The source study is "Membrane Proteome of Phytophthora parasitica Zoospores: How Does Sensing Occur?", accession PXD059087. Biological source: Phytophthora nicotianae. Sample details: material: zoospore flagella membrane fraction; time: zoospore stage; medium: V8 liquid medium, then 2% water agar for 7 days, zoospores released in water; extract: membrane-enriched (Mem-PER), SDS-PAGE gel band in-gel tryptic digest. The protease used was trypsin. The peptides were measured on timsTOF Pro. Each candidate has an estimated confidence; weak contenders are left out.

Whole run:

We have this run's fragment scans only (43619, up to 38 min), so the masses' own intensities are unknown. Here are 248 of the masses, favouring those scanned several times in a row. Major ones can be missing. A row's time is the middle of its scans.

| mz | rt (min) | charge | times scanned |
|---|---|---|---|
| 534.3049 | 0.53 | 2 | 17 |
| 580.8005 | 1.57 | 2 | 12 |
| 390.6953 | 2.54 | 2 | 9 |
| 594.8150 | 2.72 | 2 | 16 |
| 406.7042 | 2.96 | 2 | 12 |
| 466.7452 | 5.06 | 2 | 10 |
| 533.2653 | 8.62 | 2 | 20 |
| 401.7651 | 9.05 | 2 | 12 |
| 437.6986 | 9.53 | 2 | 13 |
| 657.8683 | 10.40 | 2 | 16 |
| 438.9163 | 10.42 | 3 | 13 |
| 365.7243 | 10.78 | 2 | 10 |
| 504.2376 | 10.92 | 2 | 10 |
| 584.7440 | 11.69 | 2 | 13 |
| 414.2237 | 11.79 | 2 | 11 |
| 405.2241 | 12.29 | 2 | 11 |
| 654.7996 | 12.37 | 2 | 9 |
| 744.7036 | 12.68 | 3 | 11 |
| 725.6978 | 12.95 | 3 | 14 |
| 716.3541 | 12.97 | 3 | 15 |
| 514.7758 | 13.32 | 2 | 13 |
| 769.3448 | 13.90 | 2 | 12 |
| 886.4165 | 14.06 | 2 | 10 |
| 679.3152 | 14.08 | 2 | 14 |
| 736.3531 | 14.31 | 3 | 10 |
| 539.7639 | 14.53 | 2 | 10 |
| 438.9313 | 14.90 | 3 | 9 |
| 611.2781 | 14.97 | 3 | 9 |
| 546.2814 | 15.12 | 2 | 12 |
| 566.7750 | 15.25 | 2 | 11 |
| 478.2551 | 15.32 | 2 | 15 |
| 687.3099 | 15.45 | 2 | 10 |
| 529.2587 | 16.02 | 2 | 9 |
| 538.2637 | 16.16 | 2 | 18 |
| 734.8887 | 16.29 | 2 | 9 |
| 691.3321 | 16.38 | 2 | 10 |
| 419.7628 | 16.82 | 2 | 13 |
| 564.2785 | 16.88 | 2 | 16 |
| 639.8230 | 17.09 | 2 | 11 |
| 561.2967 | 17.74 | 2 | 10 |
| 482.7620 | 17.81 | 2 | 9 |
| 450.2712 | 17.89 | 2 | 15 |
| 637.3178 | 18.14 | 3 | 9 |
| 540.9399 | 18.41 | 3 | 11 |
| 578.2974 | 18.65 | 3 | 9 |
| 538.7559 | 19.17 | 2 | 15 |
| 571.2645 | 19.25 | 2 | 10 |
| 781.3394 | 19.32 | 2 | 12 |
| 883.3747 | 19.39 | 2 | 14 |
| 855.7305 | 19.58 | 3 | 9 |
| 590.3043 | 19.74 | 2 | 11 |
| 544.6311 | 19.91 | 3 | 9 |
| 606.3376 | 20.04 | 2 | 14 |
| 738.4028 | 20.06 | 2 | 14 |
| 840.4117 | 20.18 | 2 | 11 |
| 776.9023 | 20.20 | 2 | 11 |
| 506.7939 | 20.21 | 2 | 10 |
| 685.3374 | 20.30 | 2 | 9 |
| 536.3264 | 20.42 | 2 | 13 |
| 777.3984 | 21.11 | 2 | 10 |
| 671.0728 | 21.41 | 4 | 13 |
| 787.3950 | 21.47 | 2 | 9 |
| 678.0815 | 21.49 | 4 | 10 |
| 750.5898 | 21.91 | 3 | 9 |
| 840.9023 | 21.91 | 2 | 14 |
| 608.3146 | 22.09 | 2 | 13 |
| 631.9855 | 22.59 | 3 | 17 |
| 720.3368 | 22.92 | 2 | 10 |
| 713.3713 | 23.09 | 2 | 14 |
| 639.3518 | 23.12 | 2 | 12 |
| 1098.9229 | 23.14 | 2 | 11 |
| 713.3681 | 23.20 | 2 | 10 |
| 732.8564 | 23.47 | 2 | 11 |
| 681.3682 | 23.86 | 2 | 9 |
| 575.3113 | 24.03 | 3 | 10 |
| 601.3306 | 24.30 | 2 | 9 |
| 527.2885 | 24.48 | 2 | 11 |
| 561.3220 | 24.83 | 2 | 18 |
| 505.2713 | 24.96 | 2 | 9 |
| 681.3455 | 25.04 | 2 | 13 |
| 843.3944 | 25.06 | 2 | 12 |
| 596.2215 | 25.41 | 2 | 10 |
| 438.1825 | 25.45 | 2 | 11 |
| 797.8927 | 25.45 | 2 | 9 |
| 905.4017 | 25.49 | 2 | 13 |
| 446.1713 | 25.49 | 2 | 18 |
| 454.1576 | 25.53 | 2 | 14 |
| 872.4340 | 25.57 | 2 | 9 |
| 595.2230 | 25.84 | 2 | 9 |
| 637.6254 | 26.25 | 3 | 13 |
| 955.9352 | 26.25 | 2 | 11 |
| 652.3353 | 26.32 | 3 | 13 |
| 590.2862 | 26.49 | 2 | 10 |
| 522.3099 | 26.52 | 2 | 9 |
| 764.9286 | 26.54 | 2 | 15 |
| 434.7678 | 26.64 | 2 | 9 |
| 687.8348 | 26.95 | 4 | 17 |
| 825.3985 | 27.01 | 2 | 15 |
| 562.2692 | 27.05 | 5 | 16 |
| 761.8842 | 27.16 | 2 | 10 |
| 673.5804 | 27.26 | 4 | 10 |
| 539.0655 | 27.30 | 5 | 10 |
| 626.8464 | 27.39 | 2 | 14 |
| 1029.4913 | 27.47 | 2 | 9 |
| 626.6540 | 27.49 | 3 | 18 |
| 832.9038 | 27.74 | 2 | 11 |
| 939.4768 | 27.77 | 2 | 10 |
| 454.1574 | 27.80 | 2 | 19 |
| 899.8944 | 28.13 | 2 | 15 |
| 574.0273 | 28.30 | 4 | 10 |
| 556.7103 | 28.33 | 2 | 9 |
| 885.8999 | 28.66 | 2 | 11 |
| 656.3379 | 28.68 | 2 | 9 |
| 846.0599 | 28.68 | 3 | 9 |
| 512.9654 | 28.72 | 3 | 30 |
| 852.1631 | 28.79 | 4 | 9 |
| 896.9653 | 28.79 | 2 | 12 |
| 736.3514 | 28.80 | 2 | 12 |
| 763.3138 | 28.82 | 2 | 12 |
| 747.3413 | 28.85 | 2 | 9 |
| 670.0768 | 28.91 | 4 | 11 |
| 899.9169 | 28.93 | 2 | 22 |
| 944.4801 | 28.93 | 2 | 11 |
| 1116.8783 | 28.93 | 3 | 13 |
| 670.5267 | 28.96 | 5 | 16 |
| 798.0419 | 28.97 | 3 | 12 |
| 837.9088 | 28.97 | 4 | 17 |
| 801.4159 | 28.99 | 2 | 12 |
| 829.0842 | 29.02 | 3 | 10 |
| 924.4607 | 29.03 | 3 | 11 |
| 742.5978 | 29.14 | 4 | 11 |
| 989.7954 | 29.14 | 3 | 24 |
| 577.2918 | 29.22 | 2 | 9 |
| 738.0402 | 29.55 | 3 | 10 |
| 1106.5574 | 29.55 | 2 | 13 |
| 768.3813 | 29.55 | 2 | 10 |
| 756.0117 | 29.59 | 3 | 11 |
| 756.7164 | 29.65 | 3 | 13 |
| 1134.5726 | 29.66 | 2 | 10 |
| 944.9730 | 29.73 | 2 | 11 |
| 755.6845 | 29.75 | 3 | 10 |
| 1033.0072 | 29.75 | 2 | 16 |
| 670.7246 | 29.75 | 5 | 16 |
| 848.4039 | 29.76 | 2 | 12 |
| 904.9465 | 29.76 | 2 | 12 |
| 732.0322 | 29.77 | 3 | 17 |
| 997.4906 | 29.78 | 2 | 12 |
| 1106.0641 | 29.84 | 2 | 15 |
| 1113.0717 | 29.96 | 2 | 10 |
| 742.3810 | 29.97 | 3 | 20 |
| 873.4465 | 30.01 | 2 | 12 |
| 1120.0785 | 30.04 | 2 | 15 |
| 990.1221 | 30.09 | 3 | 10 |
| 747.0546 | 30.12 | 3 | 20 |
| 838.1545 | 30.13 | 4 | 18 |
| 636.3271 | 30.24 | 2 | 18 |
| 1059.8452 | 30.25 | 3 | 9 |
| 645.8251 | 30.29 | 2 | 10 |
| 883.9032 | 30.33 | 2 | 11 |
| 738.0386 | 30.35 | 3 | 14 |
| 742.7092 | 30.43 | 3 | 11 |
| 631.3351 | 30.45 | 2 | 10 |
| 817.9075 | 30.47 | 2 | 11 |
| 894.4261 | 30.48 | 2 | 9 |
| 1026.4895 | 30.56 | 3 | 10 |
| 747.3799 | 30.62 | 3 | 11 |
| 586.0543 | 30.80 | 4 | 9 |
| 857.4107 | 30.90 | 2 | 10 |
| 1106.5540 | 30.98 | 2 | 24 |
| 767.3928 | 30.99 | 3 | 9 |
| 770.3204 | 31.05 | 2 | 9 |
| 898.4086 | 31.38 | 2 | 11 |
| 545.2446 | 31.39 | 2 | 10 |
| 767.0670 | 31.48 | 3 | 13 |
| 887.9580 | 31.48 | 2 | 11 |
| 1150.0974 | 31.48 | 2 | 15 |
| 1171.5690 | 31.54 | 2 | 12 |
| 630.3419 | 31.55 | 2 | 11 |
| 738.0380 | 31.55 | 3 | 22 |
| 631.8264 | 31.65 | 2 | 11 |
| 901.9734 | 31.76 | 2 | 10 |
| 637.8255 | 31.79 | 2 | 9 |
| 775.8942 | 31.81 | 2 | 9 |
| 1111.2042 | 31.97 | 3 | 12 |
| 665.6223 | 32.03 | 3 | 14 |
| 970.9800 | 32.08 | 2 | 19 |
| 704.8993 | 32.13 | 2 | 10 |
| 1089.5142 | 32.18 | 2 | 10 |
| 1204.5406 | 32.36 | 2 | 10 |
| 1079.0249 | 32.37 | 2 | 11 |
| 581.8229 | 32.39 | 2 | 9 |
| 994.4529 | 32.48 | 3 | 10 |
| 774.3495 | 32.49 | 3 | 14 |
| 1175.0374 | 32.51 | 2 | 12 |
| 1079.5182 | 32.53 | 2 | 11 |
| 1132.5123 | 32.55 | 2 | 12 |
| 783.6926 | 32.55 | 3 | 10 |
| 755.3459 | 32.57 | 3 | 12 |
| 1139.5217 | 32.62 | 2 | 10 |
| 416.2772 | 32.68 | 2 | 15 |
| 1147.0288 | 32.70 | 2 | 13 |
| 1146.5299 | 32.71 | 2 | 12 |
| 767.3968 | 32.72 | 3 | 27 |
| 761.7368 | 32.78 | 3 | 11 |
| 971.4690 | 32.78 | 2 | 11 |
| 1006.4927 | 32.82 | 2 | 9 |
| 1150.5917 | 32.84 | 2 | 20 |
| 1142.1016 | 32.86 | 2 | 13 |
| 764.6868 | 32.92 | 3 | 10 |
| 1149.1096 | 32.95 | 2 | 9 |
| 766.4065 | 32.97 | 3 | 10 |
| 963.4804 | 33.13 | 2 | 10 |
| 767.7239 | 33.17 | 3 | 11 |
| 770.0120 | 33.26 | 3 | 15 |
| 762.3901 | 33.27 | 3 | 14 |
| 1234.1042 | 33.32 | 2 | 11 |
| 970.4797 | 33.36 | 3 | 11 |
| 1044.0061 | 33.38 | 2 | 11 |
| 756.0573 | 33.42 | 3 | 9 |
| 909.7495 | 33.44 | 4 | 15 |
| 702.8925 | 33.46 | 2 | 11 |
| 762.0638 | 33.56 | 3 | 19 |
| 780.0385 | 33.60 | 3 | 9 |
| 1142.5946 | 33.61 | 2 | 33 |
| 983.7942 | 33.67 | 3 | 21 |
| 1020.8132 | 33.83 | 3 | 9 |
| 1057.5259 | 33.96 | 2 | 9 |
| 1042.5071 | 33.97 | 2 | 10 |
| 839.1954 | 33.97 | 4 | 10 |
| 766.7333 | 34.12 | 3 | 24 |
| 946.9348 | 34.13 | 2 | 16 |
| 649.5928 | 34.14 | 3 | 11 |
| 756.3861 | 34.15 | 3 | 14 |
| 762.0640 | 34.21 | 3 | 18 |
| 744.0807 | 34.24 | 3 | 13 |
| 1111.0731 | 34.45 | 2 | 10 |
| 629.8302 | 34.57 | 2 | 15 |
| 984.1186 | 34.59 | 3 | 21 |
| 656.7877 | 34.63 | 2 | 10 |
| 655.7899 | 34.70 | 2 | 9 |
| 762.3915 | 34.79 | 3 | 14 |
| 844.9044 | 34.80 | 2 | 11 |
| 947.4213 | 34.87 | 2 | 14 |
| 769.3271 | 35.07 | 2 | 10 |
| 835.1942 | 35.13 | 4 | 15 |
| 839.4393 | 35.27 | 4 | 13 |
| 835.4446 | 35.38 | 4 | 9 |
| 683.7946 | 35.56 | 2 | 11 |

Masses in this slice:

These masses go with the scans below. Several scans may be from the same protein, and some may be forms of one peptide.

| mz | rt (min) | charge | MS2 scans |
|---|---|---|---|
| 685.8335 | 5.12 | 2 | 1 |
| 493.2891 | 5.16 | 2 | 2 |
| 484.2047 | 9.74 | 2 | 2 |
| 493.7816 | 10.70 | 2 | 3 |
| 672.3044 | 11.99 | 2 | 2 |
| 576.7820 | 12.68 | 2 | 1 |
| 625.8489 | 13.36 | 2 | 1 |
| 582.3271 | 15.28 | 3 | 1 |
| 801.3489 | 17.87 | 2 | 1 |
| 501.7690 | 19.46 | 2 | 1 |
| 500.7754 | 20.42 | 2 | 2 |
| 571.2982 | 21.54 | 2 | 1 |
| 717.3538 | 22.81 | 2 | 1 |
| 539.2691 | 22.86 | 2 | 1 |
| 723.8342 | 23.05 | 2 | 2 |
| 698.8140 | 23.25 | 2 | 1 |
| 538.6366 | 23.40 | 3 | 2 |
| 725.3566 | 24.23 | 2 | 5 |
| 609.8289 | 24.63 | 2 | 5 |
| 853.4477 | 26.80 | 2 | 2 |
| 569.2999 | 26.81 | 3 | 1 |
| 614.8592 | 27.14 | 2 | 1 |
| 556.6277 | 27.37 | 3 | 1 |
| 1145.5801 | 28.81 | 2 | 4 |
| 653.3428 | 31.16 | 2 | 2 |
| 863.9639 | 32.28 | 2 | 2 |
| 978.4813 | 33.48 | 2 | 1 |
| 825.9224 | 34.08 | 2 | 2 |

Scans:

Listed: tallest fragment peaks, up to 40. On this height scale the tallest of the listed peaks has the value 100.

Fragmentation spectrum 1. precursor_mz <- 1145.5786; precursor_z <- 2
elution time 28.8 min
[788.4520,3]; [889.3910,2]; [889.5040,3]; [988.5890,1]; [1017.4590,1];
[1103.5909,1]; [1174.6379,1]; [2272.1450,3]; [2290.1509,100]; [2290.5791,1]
Annotation: 2290.1509 precursor; 889.5040 y9; 788.4520 y8; 889.3910 b9; 1017.4590 b10; 1103.5909 y11; 1174.6379 y12
Peptide candidates:
  VSGSTDDNLQVADVTPSSGVLTK [0.90]
Protein: HP domain-containing protein (L917_05858, W2LGZ2)

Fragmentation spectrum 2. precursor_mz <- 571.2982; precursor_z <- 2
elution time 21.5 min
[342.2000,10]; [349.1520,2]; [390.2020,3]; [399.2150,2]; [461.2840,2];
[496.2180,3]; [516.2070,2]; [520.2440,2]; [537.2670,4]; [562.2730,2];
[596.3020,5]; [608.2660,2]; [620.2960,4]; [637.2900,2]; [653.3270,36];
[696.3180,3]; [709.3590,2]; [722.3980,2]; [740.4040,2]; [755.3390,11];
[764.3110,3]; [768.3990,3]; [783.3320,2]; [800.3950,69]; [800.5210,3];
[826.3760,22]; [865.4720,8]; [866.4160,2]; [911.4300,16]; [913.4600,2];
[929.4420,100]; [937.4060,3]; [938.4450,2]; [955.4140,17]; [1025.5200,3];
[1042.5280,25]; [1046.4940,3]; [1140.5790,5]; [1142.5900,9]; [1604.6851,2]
Annotation: 929.4420 y8; 800.3950 y7; 653.3270 y6; 1042.5280 y9; 911.4300 y8-H2O; 342.2000 b3; 596.3020 y5; 496.2180 internal-FGYQ; 390.2020 internal-LEF; 709.3590 b6; 349.1520 internal-GYQ
Peptide candidates:
  VLEFGYQASK [0.99]
Protein: HP domain-containing protein (L917_05858, W2LGZ2)

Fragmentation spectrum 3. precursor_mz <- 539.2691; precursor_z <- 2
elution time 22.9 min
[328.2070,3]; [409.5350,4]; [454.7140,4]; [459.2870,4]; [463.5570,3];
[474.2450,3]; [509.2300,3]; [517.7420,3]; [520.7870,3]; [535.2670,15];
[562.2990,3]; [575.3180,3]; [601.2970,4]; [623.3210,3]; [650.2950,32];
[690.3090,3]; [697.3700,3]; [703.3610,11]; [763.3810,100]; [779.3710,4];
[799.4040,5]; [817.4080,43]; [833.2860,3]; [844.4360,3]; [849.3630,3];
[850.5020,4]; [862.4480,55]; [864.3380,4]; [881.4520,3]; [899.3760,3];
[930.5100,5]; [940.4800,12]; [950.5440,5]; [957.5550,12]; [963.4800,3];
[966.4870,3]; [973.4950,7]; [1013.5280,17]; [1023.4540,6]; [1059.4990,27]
Annotation: 763.3810 y6; 862.4480 y7; 650.2950 y5; 535.2670 y4; 844.4360 y7-H2O
Peptide candidates:
  NTVLDC(cam)LSR [0.95]
Protein: Enhancer of mRNA-decapping protein 4 (AM587_10005512, A0A0W8BXQ2)

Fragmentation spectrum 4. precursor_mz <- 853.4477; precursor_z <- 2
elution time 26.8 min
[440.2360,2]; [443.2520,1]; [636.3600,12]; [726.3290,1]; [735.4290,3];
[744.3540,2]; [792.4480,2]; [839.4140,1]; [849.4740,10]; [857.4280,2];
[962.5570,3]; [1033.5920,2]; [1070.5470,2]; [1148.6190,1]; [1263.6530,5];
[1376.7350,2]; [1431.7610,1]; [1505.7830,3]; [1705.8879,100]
Annotation: 1705.8879 precursor; 636.3600 y5; 849.4740 y8; 1263.6530 y12; 962.5570 y9; 1505.7830 y14; 735.4290 y6; 792.4480 y7; 1070.5470 b11; 744.3540 b7; 857.4280 b8; 440.2360 y3; 1376.7350 y13; 1033.5920 y10; 839.4140 b8-H2O; 443.2520 b4; 726.3290 b7-H2O; 1148.6190 y11
Peptide candidates:
  TVELDDALGGVPVQHR [0.99]
Protein: HP domain-containing protein (L917_05858, W2LGZ2)

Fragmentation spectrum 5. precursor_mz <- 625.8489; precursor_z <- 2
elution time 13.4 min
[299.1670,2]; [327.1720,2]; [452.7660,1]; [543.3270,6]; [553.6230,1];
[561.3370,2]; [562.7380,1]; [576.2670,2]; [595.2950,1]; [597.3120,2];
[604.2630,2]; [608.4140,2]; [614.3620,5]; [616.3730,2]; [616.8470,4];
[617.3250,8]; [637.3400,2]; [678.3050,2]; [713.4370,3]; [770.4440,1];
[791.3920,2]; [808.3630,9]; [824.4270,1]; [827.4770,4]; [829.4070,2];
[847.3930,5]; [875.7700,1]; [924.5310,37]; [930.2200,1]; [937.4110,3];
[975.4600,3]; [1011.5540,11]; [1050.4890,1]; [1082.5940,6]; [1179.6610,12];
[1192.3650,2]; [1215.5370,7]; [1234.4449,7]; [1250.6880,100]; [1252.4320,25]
Annotation: 1250.6880 precursor; 924.5310 y9; 1179.6610 y12; 1011.5540 y10; 617.3250 precursor-NH3 2+; 1082.5940 y11; 543.3270 y5; 614.3620 y6; 616.8470 precursor-H2O 2+; 827.4770 y8; 713.4370 y7; 327.1720 b4; 637.3400 b7; 299.1670 y6-NH3 2+
Peptide candidates:
  APASPNVAPVATR [0.99]
Protein: HP domain-containing protein (L917_05858, W2LGZ2)

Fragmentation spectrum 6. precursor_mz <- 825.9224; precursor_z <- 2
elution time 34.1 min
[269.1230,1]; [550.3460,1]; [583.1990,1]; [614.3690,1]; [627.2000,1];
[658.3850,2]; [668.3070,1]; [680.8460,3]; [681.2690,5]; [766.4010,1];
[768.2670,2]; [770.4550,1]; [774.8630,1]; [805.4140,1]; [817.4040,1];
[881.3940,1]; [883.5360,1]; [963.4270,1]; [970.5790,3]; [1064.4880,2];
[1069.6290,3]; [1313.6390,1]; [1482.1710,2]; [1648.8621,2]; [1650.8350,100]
Annotation: 1650.8350 precursor; 681.2690 b6; 970.5790 y9; 1069.6290 y10; 881.3940 b8; 883.5360 y8; 770.4550 y7; 817.4040 precursor-NH3 2+
Peptide candidates:
  C(pyrocam)VDSHVSLLPNISAR [0.35]
Protein: Protein FAM136A (AM588_10007253, W2JMH9), if the peptide is right

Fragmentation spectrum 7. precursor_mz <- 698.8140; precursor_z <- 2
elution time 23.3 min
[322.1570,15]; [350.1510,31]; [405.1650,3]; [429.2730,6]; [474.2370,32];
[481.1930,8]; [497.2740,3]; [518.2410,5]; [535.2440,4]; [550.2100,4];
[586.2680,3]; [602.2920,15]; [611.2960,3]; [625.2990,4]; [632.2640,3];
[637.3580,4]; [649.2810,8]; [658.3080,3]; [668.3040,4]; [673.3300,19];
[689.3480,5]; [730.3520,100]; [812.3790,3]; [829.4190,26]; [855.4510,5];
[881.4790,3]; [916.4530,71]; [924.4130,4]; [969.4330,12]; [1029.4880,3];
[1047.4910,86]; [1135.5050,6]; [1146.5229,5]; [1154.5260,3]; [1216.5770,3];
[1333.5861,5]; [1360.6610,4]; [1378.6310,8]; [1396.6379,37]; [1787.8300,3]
Annotation: 730.3520 y7; 1047.4910 y10; 916.4530 y9; 1396.6379 precursor; 474.2370 y4; 350.1510 b2; 829.4190 y8; 673.3300 y6; 322.1570 a2; 602.2920 y5; 649.2810 b5-H2O; 481.1930 b3; 550.2100 b4-H2O; 1029.4880 y10-H2O
Peptide candidates:
  YWMSVGAQPSDR [0.90]
Protein: Ribosomal protein S16 (AM587_10003721, W2JJH4)

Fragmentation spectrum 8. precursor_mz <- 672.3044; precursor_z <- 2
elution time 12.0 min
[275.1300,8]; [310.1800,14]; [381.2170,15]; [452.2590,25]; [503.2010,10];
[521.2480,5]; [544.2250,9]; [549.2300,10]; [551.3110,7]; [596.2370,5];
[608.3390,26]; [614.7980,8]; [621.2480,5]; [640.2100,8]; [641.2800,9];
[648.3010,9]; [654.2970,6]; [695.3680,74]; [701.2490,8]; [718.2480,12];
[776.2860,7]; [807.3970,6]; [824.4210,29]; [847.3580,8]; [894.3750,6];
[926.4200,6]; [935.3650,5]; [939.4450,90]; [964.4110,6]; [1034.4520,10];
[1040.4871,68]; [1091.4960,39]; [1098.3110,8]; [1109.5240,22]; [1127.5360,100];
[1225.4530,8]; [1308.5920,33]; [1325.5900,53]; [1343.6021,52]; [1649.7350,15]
Annotation: 1127.5360 y11; 939.4450 y9; 695.3680 y7; 1040.4871 y10; 1343.6021 precursor; 824.4210 y8; 608.3390 y6; 452.2590 y4; 1109.5240 y11-H2O; 381.2170 y3; 310.1800 y2; 718.2480 b7-H2O; 1034.4520 b11; 614.7980 y12 2+; 551.3110 y5; 807.3970 y8-NH3
Peptide candidates:
  DTSTDESGVAAYK [0.99]
Protein: HP domain-containing protein (L917_05858, W2LGZ2)

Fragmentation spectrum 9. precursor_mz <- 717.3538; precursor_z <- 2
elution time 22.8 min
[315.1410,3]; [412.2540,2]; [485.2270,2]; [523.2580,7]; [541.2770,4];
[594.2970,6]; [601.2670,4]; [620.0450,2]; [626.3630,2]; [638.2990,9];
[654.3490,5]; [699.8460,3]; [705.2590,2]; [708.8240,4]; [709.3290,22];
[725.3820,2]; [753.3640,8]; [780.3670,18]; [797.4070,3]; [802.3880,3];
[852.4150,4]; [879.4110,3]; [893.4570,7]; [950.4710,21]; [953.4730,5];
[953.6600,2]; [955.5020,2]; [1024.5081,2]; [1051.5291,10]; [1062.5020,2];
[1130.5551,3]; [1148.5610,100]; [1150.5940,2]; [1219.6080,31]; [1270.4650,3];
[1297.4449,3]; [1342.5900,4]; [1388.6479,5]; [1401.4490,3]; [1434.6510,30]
Annotation: 1148.5610 y11; 1219.6080 y12; 709.3290 y6; 950.4710 y9; 780.3670 y7; 1051.5291 y10; 638.2990 y5; 523.2580 y4; 893.4570 y8; 654.3490 b7; 1130.5551 y11-H2O; 725.3820 b8
Peptide candidates:
  DVAPTGLAADYNAR [0.99]
Protein: Uncharacterized protein (AM587_10009777, A0A0W8C113)

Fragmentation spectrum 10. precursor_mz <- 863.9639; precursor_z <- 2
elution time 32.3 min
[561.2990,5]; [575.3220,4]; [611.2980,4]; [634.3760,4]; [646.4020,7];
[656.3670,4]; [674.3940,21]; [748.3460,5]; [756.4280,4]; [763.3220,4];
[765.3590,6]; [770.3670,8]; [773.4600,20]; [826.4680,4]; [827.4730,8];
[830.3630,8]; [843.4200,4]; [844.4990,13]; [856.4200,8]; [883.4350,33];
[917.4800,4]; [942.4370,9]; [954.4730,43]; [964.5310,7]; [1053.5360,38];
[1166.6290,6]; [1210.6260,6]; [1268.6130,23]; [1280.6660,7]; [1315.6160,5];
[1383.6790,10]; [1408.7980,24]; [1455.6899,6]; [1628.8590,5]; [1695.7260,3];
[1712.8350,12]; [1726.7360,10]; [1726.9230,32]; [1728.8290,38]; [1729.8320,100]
Annotation: 954.4730 y9; 1053.5360 y10; 883.4350 y8; 1726.9230 precursor; 674.3940 b6; 773.4600 b7; 844.4990 b8; 827.4730 b8-NH3; 1280.6660 y12; 646.4020 a6; 1166.6290 y11; 561.2990 b5; 756.4280 b7-NH3
Peptide candidates:
  VFSLNIVAPQGEEAPR [0.90]
Protein: Thioredoxin protein 1 (AM587_10001928, W2P0W7)

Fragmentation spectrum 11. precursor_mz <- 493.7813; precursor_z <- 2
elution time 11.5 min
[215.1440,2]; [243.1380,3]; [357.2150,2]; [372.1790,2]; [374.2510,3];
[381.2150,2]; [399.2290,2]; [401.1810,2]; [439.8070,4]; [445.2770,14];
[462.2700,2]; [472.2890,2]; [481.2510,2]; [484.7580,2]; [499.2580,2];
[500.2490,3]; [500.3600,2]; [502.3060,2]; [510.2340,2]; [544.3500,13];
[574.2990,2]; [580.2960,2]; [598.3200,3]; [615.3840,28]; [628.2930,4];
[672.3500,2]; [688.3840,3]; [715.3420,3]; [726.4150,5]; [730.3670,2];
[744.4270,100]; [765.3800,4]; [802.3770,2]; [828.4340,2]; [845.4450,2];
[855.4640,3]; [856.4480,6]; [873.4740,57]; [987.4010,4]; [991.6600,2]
Annotation: 744.4270 y7; 873.4740 y8; 615.3840 y6; 445.2770 y4; 544.3500 y5; 856.4480 y8-NH3; 243.1380 b2; 855.4640 y8-H2O; 215.1440 a2; 357.2150 y3-NH3; 372.1790 b3
Peptide candidates:
  IEQ(deam)AVAQVK [0.99]
Protein: Protein FAM136A (AM588_10007253, W2JMH9)

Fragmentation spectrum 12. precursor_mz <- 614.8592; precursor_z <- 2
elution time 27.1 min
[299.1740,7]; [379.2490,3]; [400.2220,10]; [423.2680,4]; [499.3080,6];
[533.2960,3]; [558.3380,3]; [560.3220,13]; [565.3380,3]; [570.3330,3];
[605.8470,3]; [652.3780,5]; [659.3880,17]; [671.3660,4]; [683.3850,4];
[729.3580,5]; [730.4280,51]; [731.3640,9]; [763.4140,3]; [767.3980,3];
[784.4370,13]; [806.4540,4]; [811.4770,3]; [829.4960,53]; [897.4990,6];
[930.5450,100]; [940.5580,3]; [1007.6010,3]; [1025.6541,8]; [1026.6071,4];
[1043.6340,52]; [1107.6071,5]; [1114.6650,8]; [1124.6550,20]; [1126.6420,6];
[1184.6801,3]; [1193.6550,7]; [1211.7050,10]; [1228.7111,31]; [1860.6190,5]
Annotation: 930.5450 y8; 829.4960 y7; 1043.6340 y9; 730.4280 y6; 1228.7111 precursor; 659.3880 y5; 560.3220 y4; 400.2220 b4; 1114.6650 y10; 299.1740 b3; 652.3780 b7-NH3; 423.2680 y3; 806.4540 b8; 1026.6071 y9-NH3; 570.3330 b6; 605.8470 precursor-H2O 2+; 533.2960 b10-NH3 2+
Peptide candidates:
  NALTVAVHYLK [0.99]
Protein: HP domain-containing protein (L917_05858, W2LGZ2)

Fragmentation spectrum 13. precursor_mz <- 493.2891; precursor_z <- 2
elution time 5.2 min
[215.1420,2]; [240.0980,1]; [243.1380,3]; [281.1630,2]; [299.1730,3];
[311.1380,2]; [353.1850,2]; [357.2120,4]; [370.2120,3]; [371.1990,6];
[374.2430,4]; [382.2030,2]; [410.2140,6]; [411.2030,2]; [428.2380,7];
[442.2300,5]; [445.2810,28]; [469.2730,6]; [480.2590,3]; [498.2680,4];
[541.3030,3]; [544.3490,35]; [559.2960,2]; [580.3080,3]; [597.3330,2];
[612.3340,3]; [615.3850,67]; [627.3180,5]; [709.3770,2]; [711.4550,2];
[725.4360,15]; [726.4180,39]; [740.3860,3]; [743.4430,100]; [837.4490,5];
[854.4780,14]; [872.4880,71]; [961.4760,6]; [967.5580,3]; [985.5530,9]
Against scan 11, the neutral mass is about 0.98 Da lighter. Shared peaks include that scan's b2, y4, y5 and y6. Shifted by that mass: scan 11's b3 to 371.1990, y7 to 743.4430, y8 to 872.4880.
Annotation: 743.4430 y7; 872.4880 y8; 615.3850 y6; 726.4180 y7-NH3; 544.3490 y5; 445.2810 y4; 854.4780 y8-H2O; 428.2380 y8-NH3 2+; 371.1990 b3; 442.2300 b4; 374.2430 y3; 357.2120 y3-NH3; 541.3030 b5; 243.1380 b2; 299.1730 internal-QAV; 740.3860 b7; 370.2120 internal-QAVA; 612.3340 b6; 215.1420 a2; 353.1850 b3-H2O
Peptide candidates:
  IEQAVAQVK [0.99]
Protein: Protein FAM136A (AM588_10007253, W2JMH9)

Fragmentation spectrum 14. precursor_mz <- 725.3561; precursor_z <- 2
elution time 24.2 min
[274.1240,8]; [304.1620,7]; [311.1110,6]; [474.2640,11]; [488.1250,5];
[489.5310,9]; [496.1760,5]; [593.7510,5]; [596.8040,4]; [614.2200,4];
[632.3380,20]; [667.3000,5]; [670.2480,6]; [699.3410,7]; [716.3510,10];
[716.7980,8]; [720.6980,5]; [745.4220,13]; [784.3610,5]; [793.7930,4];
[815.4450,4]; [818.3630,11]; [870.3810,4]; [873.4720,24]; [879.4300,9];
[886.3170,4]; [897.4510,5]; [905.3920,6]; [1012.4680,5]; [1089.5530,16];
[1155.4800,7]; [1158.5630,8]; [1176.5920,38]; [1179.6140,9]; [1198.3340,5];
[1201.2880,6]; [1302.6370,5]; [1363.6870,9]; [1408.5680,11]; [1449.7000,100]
Annotation: 1449.7000 precursor; 1176.5920 y11; 873.4720 y8; 632.3380 y6; 1089.5530 y10; 745.4220 y7; 474.2640 y4; 818.3630 b7; 716.3510 precursor-H2O 2+; 1158.5630 y11-H2O; 274.1240 b2; 304.1620 y2; 905.3920 b8
Peptide candidates:
  SWSSEQLSAAVER [0.99]
Protein: Protein FAM136A (AM588_10007253, W2JMH9)

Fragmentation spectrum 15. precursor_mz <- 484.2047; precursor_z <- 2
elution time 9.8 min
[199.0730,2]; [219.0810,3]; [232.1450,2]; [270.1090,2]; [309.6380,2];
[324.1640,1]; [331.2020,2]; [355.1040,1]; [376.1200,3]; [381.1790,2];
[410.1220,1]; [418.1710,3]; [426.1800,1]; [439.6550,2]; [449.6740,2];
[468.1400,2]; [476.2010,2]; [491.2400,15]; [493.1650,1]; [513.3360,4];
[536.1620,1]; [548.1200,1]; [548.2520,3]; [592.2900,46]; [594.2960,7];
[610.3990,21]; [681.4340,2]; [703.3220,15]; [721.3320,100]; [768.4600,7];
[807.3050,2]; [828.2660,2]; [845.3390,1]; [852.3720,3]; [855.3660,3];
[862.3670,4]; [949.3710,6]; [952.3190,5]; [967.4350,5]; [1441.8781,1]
Annotation: 721.3320 y6; 592.2900 y5; 703.3220 y6-H2O; 491.2400 y4; 852.3720 y7; 376.1200 b3; 418.1710 y7-NH3 2+; 219.0810 a2; 232.1450 y2
Peptide candidates:
  DMETC(cam)VGR [0.99]
Protein: Protein FAM136A (AM588_10007253, W2JMH9)

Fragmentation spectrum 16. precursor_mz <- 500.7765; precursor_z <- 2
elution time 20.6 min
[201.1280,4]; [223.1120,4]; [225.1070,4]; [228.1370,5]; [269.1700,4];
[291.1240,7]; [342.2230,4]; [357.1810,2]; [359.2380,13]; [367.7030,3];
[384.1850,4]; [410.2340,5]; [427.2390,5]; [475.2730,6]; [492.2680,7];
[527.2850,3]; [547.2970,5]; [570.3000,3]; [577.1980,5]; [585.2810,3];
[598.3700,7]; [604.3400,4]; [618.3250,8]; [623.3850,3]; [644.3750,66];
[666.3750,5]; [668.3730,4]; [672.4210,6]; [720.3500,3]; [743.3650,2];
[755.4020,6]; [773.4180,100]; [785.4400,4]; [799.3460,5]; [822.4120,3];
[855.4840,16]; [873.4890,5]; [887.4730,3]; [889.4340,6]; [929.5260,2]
Annotation: 773.4180 y7; 644.3750 y6; 359.2380 y3; 492.2680 precursor-NH3 2+; 755.4020 b8; 228.1370 b3; 527.2850 b6; 357.1810 b4
Peptide candidates:
  AGVEGIDIAR [0.85]
Protein: HP domain-containing protein (L917_05858, W2LGZ2)

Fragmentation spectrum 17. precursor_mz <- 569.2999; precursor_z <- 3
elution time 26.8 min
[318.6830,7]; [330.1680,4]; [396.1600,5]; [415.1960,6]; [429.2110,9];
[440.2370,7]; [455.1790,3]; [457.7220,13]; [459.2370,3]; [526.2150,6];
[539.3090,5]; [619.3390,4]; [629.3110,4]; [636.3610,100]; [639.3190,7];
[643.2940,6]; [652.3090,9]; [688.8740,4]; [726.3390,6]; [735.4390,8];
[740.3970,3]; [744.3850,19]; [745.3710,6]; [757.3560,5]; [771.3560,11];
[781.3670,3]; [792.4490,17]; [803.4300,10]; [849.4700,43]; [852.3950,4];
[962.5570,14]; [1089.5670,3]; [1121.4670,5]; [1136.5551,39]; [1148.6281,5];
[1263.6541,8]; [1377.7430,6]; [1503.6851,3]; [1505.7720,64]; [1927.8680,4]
The same neutral mass as scan 4, in a different charge state and at about the same time. Shared peaks include that scan's y5, y6, y7, y8, y9, y11, y12 and y14.
Annotation: 636.3610 y5; 1505.7720 y14; 849.4700 y8; 744.3850 y14-H2O 2+; 792.4490 y7; 962.5570 y9; 735.4390 y6; 1263.6541 y12; 440.2370 y3; 318.6830 y5 2+; 726.3390 b7-H2O; 1148.6281 y11; 539.3090 y4; 330.1680 b3; 619.3390 y5-NH3; 688.8740 y13 2+
Peptide candidates:
  TVELDDALGGVPVQHR [0.99]
Protein: HP domain-containing protein (L917_05858, W2LGZ2)

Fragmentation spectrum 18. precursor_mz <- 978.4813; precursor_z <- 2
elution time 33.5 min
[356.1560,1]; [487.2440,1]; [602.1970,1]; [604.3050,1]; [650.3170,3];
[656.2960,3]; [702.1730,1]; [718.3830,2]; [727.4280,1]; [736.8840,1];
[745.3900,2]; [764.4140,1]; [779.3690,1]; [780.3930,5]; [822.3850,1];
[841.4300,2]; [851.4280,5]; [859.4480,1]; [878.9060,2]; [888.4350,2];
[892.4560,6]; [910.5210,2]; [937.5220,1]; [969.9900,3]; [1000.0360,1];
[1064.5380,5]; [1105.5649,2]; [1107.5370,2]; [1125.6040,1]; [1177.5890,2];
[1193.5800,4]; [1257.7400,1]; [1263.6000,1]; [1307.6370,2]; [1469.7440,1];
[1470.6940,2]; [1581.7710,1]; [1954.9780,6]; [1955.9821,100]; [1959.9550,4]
Annotation: 1955.9821 precursor; 892.4560 b8; 780.3930 y7; 1064.5380 y11; 851.4280 y8; 1193.5800 y12; 969.9900 precursor-NH3 2+; 650.3170 b6; 745.3900 b7-H2O; 1105.5649 b11; 1581.7710 b16; 1469.7440 y14; 1263.6000 b13; 487.2440 b5
Peptide candidates:
  STGLQYLEGGVASGFNEVK [0.90]
Protein: HP domain-containing protein (L917_05858, W2LGZ2)

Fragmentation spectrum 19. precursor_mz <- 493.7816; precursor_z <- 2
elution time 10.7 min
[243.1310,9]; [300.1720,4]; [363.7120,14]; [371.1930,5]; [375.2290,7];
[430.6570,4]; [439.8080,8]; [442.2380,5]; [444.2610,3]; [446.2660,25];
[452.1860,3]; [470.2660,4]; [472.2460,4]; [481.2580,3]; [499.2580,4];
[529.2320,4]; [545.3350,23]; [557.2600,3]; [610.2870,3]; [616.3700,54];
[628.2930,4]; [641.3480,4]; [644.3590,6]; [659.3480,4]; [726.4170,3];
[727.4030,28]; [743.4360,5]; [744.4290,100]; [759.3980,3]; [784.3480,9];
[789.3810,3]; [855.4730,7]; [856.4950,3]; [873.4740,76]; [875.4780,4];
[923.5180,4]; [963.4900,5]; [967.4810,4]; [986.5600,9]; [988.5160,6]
Same precursor as scan 11. A modification may sit on another residue here, which would move the fragments between the two sites. Shared peaks include scan 11's b2, y7 and y8.
Annotation: 744.4290 y7; 873.4740 y8; 616.3700 y6; 727.4030 y7-NH3; 446.2660 y4; 545.3350 y5; 243.1310 b2; 986.5600 precursor; 855.4730 y8-H2O; 375.2290 y3; 371.1930 b3; 442.2380 b4; 300.1720 y6-NH3 2+
Peptide candidates:
  IEQAVAQ(deam)VK [0.98]
Protein: Protein FAM136A (AM588_10007253, W2JMH9)

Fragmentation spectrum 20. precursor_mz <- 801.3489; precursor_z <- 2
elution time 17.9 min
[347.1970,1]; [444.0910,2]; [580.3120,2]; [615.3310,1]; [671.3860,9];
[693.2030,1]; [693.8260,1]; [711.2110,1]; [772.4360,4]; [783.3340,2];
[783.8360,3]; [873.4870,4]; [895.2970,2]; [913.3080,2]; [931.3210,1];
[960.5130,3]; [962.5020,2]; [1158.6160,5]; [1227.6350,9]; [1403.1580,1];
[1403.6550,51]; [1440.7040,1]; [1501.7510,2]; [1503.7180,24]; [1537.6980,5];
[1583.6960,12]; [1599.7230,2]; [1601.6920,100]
Annotation: nothing assigned
Peptide candidates: unidentified

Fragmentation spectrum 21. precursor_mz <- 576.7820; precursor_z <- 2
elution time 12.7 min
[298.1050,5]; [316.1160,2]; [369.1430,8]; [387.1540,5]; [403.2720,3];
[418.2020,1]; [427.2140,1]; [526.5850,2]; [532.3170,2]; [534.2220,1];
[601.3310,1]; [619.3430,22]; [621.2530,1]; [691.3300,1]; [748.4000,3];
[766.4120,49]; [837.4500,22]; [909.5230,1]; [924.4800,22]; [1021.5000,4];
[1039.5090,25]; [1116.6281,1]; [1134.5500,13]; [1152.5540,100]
Annotation: 1152.5540 precursor; 766.4120 y7; 1039.5090 y10; 837.4500 y8; 924.4800 y9; 619.3430 y6; 369.1430 b4-H2O; 298.1050 b3-H2O; 387.1540 b4; 1021.5000 y10-H2O; 748.4000 y7-H2O; 403.2720 y4; 532.3170 y5; 316.1160 b3; 621.2530 b6; 534.2220 b5; 601.3310 y6-H2O
Peptide candidates:
  (ac)-ADSAFSEAGKK [0.99]
Protein: HP domain-containing protein (L917_05858, W2LGZ2)

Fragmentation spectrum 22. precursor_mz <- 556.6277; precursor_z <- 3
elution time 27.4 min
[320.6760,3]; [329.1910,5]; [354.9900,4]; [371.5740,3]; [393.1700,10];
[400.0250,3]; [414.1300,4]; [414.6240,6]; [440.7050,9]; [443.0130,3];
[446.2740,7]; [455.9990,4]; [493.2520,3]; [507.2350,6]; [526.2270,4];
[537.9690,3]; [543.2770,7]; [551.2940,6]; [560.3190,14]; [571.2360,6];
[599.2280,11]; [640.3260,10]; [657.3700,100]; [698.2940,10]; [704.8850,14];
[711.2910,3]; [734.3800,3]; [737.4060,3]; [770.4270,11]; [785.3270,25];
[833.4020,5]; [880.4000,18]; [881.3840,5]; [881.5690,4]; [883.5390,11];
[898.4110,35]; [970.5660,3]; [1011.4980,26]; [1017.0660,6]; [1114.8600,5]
Annotation: 657.3700 y6; 898.4110 b8; 1011.4980 b9; 785.3270 b7; 880.4000 b8-H2O; 704.8850 y13 2+; 560.3190 y5; 883.5390 y8; 599.2280 b5; 393.1700 b7 2+; 698.2940 b6; 440.7050 b8-H2O 2+; 446.2740 y4; 571.2360 a5; 329.1910 y6 2+; 970.5660 y9; 320.6760 y6-NH3 2+
Peptide candidates:
  C(cam)VDSHVSLLPNISAR [0.99]
Protein: Protein FAM136A (AM588_10007253, W2JMH9)

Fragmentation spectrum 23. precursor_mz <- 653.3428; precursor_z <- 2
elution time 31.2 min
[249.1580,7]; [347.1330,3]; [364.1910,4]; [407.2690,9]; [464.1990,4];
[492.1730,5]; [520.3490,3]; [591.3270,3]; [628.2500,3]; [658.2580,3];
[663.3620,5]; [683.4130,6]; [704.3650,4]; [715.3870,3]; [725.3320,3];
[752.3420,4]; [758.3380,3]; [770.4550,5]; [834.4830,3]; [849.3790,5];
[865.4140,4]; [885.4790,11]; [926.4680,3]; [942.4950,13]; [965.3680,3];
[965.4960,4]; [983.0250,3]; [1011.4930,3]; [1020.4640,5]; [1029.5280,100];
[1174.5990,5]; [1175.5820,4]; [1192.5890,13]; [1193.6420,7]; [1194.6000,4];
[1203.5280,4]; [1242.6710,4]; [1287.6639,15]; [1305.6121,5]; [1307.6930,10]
Annotation: 1029.5280 y9; 942.4950 y8; 1192.5890 y10; 885.4790 y7; 407.2690 y3; 249.1580 a2; 683.4130 y5; 770.4550 y6; 1174.5990 y10-H2O; 364.1910 b3; 1175.5820 y10-NH3; 520.3490 y4
Peptide candidates:
  LYSGDSYIFLK [0.99]
Protein: HP domain-containing protein (L917_05858, W2LGZ2)

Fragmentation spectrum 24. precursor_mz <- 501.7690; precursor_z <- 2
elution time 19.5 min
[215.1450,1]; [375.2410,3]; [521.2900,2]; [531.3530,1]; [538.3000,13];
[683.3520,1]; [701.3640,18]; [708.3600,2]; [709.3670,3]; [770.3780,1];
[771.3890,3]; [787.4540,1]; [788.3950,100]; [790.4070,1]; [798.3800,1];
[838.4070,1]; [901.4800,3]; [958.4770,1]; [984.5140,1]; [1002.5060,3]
Annotation: 788.3950 y6; 701.3640 y5; 538.3000 y4; 901.4800 y7; 683.3520 y5-H2O; 770.3780 y6-H2O
Peptide candidates:
  TLSYYISR [0.99]
Protein: Oxysterol-binding protein 9 (AM587_10009624, W2LN52)

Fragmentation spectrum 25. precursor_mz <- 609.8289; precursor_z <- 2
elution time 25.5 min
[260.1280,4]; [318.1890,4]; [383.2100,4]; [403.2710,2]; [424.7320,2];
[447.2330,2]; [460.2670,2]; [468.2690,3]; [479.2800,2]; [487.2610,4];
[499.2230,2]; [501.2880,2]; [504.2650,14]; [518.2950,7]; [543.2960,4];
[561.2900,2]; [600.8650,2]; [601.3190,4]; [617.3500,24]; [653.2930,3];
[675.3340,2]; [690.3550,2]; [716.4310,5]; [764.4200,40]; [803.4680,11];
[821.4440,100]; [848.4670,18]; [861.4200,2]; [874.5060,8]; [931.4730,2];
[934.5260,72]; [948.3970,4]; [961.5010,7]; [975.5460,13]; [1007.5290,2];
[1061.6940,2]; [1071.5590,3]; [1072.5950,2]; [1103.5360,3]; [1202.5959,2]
Annotation: 617.3500 y6; 975.5460 y10; 803.4680 y8; 874.5060 y9; 518.2950 y5; 716.4310 y7; 601.3190 precursor-NH3 2+; 479.2800 y10-H2O 2+
Peptide candidates:
  GWTASVVGNISK [0.99]
Protein: Protein arginine N-methyltransferase (L914_19017, W2FT94)

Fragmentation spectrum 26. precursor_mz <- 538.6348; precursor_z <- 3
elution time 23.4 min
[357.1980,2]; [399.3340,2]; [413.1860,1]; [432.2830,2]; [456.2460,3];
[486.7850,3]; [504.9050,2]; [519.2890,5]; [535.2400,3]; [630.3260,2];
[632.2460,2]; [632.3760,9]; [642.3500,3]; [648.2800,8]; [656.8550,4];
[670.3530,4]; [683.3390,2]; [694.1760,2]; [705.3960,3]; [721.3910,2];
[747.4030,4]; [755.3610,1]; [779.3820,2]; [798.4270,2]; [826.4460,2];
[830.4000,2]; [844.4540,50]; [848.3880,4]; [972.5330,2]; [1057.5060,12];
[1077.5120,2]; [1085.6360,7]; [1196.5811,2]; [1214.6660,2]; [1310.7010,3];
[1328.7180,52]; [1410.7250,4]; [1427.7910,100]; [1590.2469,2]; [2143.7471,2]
Annotation: 1427.7910 y13; 1328.7180 y12; 844.4540 y8; 632.3760 y6; 1085.6360 y10; 519.2890 y5; 747.4030 y7; 1310.7010 y12-H2O; 456.2460 internal-VNEL; 486.7850 y9 2+; 642.3500 b6; 705.3960 y13-H2O 2+; 826.4460 y8-H2O; 1214.6660 y11
Peptide candidates:
  SVVNELKPDISGTVR [0.99]
Protein: Oxysterol-binding protein 9 (AM587_10009624, W2LN52)

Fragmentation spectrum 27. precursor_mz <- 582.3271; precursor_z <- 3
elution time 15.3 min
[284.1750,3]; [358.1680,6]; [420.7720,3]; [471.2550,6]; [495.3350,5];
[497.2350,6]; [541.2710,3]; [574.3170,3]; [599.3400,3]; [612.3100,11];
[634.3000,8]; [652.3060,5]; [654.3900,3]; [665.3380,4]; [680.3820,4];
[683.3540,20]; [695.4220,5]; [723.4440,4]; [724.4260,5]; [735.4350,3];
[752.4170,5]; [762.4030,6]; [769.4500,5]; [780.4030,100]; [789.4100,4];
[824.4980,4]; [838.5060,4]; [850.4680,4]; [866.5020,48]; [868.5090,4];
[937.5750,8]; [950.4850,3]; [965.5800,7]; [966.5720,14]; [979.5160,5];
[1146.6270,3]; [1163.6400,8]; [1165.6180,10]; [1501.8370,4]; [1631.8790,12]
Annotation: 780.4030 y7; 866.5020 b8; 683.3540 y6; 1631.8790 y15; 612.3100 y5; 634.3000 internal-PAAEQH; 937.5750 a9; 965.5800 b9; 762.4030 y7-H2O; 497.2350 internal-PAAEQ; 358.1680 b3; 665.3380 y6-H2O; 838.5060 a8; 599.3400 b5; 284.1750 y2; 1146.6270 y11; 541.2710 y4
Peptide candidates:
  IEDLKPVAVPAAEQHK [0.99]
Protein: HP domain-containing protein (L917_05858, W2LGZ2)

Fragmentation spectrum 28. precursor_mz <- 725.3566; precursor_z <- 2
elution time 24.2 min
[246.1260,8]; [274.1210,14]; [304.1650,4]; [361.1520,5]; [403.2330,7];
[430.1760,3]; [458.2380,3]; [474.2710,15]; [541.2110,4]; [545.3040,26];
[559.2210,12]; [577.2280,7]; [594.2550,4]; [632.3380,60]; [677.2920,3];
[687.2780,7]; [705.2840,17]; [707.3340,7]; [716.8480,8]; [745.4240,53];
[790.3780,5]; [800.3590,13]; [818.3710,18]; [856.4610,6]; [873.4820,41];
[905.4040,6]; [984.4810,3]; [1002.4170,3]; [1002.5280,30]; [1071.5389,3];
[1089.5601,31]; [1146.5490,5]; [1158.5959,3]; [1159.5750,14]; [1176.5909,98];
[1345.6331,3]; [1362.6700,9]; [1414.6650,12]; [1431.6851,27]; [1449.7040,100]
The same precursor as scan 14 and at about the same time. Shared peaks include scan 14's b8, y2, y4, y6, y7, y8, y10 and y11.
Annotation: 1449.7040 precursor; 1176.5909 y11; 632.3380 y6; 745.4240 y7; 873.4820 y8; 1089.5601 y10; 1002.5280 y9; 545.3040 y5; 818.3710 b7; 705.2840 b6; 474.2710 y4; 274.1210 b2; 1159.5750 y11-NH3; 800.3590 b7-H2O; 559.2210 b5-H2O; 1362.6700 y12; 716.8480 precursor-NH3 2+; 246.1260 a2; 577.2280 b5; 687.2780 b6-H2O; 403.2330 y3; 905.4040 b8; 856.4610 y8-NH3; 1146.5490 b11; 361.1520 b3; 790.3780 a7; 304.1650 y2; 430.1760 b4-H2O; 677.2920 a6; 1345.6331 y12-NH3; 1071.5389 y10-H2O
Peptide candidates:
  SWSSEQLSAAVER [0.99]
Protein: Protein FAM136A (AM588_10007253, W2JMH9)

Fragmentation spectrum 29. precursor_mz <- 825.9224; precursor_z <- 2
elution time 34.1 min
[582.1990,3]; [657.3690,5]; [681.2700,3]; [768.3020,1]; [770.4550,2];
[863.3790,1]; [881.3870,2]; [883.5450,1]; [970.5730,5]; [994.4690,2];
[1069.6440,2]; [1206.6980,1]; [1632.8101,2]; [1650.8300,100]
Annotation: 1650.8300 precursor; 970.5730 y9; 657.3690 y6; 681.2700 b6; 582.1990 b5; 1069.6440 y10; 770.4550 y7; 994.4690 b9; 881.3870 b8; 883.5450 y8; 768.3020 b7; 863.3790 b8-H2O; 1206.6980 y11
Peptide candidates:
  C(pyrocam)VDSHVSLLPNISAR [0.35]
Protein: Protein FAM136A (AM588_10007253, W2JMH9), if the peptide is right

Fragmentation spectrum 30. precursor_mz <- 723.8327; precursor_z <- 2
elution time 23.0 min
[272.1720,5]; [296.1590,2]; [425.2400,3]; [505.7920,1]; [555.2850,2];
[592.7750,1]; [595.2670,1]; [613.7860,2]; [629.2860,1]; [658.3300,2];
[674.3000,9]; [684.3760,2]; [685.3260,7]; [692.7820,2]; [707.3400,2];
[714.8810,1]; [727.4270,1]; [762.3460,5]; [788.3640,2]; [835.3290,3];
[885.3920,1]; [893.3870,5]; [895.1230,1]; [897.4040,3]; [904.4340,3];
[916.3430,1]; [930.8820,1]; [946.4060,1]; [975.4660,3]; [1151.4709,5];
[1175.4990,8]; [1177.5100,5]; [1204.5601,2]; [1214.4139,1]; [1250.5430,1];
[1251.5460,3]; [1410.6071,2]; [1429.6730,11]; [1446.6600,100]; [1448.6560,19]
Annotation: 1446.6600 precursor; 674.3000 y11 2+; 1175.4990 b10; 685.3260 b6; 762.3460 y6; 1151.4709 y9; 272.1720 y2; 893.3870 y7; 425.2400 b4; 897.4040 b8; 1250.5430 y10
Peptide candidates:
  VPVEEMPDYDPR [0.99]
Protein: Oxysterol-binding protein 9 (AM587_10009624, W2LN52)

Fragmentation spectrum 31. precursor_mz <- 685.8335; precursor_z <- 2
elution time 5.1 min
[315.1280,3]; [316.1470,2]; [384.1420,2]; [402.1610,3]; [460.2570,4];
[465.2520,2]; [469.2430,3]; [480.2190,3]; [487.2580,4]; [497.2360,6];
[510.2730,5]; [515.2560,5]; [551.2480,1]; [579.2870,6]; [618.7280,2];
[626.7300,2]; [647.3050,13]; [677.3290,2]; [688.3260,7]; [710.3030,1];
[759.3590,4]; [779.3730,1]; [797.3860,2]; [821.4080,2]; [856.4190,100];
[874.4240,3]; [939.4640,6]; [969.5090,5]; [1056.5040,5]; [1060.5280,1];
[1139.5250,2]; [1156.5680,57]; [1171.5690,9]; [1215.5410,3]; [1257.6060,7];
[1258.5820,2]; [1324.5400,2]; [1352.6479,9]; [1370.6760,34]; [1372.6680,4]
Annotation: 856.4190 y9; 1171.5690 y12; 688.3260 y7; 497.2360 b5-H2O; 969.5090 y10; 515.2560 b5; 759.3590 y8; 402.1610 b4; 315.1280 b3; 677.3290 precursor-NH3 2+; 797.3860 b9; 779.3730 b9-H2O
Peptide candidates:
  AQDSLPAGGNPSEK [0.99]
Protein: Protein FAM136A (AM588_10007253, W2JMH9)

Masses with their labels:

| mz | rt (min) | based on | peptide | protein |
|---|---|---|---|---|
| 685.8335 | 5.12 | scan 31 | AQDSLPAGGNPSEK | Protein FAM136A (W2JMH9) |
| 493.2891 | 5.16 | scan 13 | IEQAVAQVK | Protein FAM136A (W2JMH9) |
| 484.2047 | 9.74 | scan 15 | DMETC(cam)VGR | Protein FAM136A (W2JMH9) |
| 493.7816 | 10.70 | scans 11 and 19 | IEQ(deam)AVAQVK | Protein FAM136A (W2JMH9) |
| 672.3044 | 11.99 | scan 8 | DTSTDESGVAAYK | HP domain-containing protein (W2LGZ2) |
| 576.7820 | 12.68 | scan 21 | (ac)-ADSAFSEAGKK | HP domain-containing protein (W2LGZ2) |
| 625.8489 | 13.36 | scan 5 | APASPNVAPVATR | HP domain-containing protein (W2LGZ2) |
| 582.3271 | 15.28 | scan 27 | IEDLKPVAVPAAEQHK | HP domain-containing protein (W2LGZ2) |
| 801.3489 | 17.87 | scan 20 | unlabelled | - |
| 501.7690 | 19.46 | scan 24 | TLSYYISR | Oxysterol-binding protein 9 (W2LN52) |
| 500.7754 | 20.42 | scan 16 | AGVEGIDIAR | HP domain-containing protein (W2LGZ2) |
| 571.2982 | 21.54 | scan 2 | VLEFGYQASK | HP domain-containing protein (W2LGZ2) |
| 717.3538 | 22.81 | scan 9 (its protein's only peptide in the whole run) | DVAPTGLAADYNAR | Uncharacterized protein (A0A0W8C113) (rests on one peptide) |
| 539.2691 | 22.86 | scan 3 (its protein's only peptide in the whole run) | NTVLDC(cam)LSR | Enhancer of mRNA-decapping protein 4 (A0A0W8BXQ2) (rests on one peptide) |
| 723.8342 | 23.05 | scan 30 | VPVEEMPDYDPR | Oxysterol-binding protein 9 (W2LN52) |
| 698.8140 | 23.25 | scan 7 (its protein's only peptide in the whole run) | YWMSVGAQPSDR | Ribosomal protein S16 (W2JJH4) (rests on one peptide) |
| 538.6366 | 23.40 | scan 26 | SVVNELKPDISGTVR | Oxysterol-binding protein 9 (W2LN52) |
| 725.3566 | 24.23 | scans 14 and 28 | SWSSEQLSAAVER | Protein FAM136A (W2JMH9) |
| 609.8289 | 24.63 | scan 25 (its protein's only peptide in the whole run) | GWTASVVGNISK | Protein arginine N-methyltransferase (W2FT94) (rests on one peptide) |
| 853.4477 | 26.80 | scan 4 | TVELDDALGGVPVQHR | HP domain-containing protein (W2LGZ2) |
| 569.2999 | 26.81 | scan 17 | TVELDDALGGVPVQHR | HP domain-containing protein (W2LGZ2) |
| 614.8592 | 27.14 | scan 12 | NALTVAVHYLK | HP domain-containing protein (W2LGZ2) |
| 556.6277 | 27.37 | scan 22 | C(cam)VDSHVSLLPNISAR | Protein FAM136A (W2JMH9) |
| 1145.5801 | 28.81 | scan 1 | VSGSTDDNLQVADVTPSSGVLTK | HP domain-containing protein (W2LGZ2) |
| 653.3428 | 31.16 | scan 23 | LYSGDSYIFLK | HP domain-containing protein (W2LGZ2) |
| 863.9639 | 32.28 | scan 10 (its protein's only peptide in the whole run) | VFSLNIVAPQGEEAPR | Thioredoxin protein 1 (W2P0W7) (rests on one peptide) |
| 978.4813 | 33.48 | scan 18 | STGLQYLEGGVASGFNEVK | HP domain-containing protein (W2LGZ2) |
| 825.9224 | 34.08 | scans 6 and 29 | C(pyrocam)VDSHVSLLPNISAR (only a guess) | Protein FAM136A (W2JMH9), if the peptide is right |

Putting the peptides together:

- Scans 1, 2, 4, 5, 8, 12, 16, 17, 18, 21, 23 and 27: 11 peptides of HP domain-containing protein (L917_05858, W2LGZ2). These scans cover residues 2-12, 20-46, 65-93, 109-127, 248-270, 302-312, 346-355, 768-780 and 833-842 of its 881 residues.
- Scans 11, 13, 14, 15, 19, 22, 28 and 31: 5 peptides of Protein FAM136A (AM588_10007253, W2JMH9). These scans cover residues 41-53, 87-100 and 108-139 of its 143 residues. Scans 6 and 29 may belong here too.
- Scans 24, 26 and 30: 3 peptides of Oxysterol-binding protein 9 (AM587_10009624, W2LN52). These scans cover residues 23-34, 62-69 and 456-470 of its 944 residues.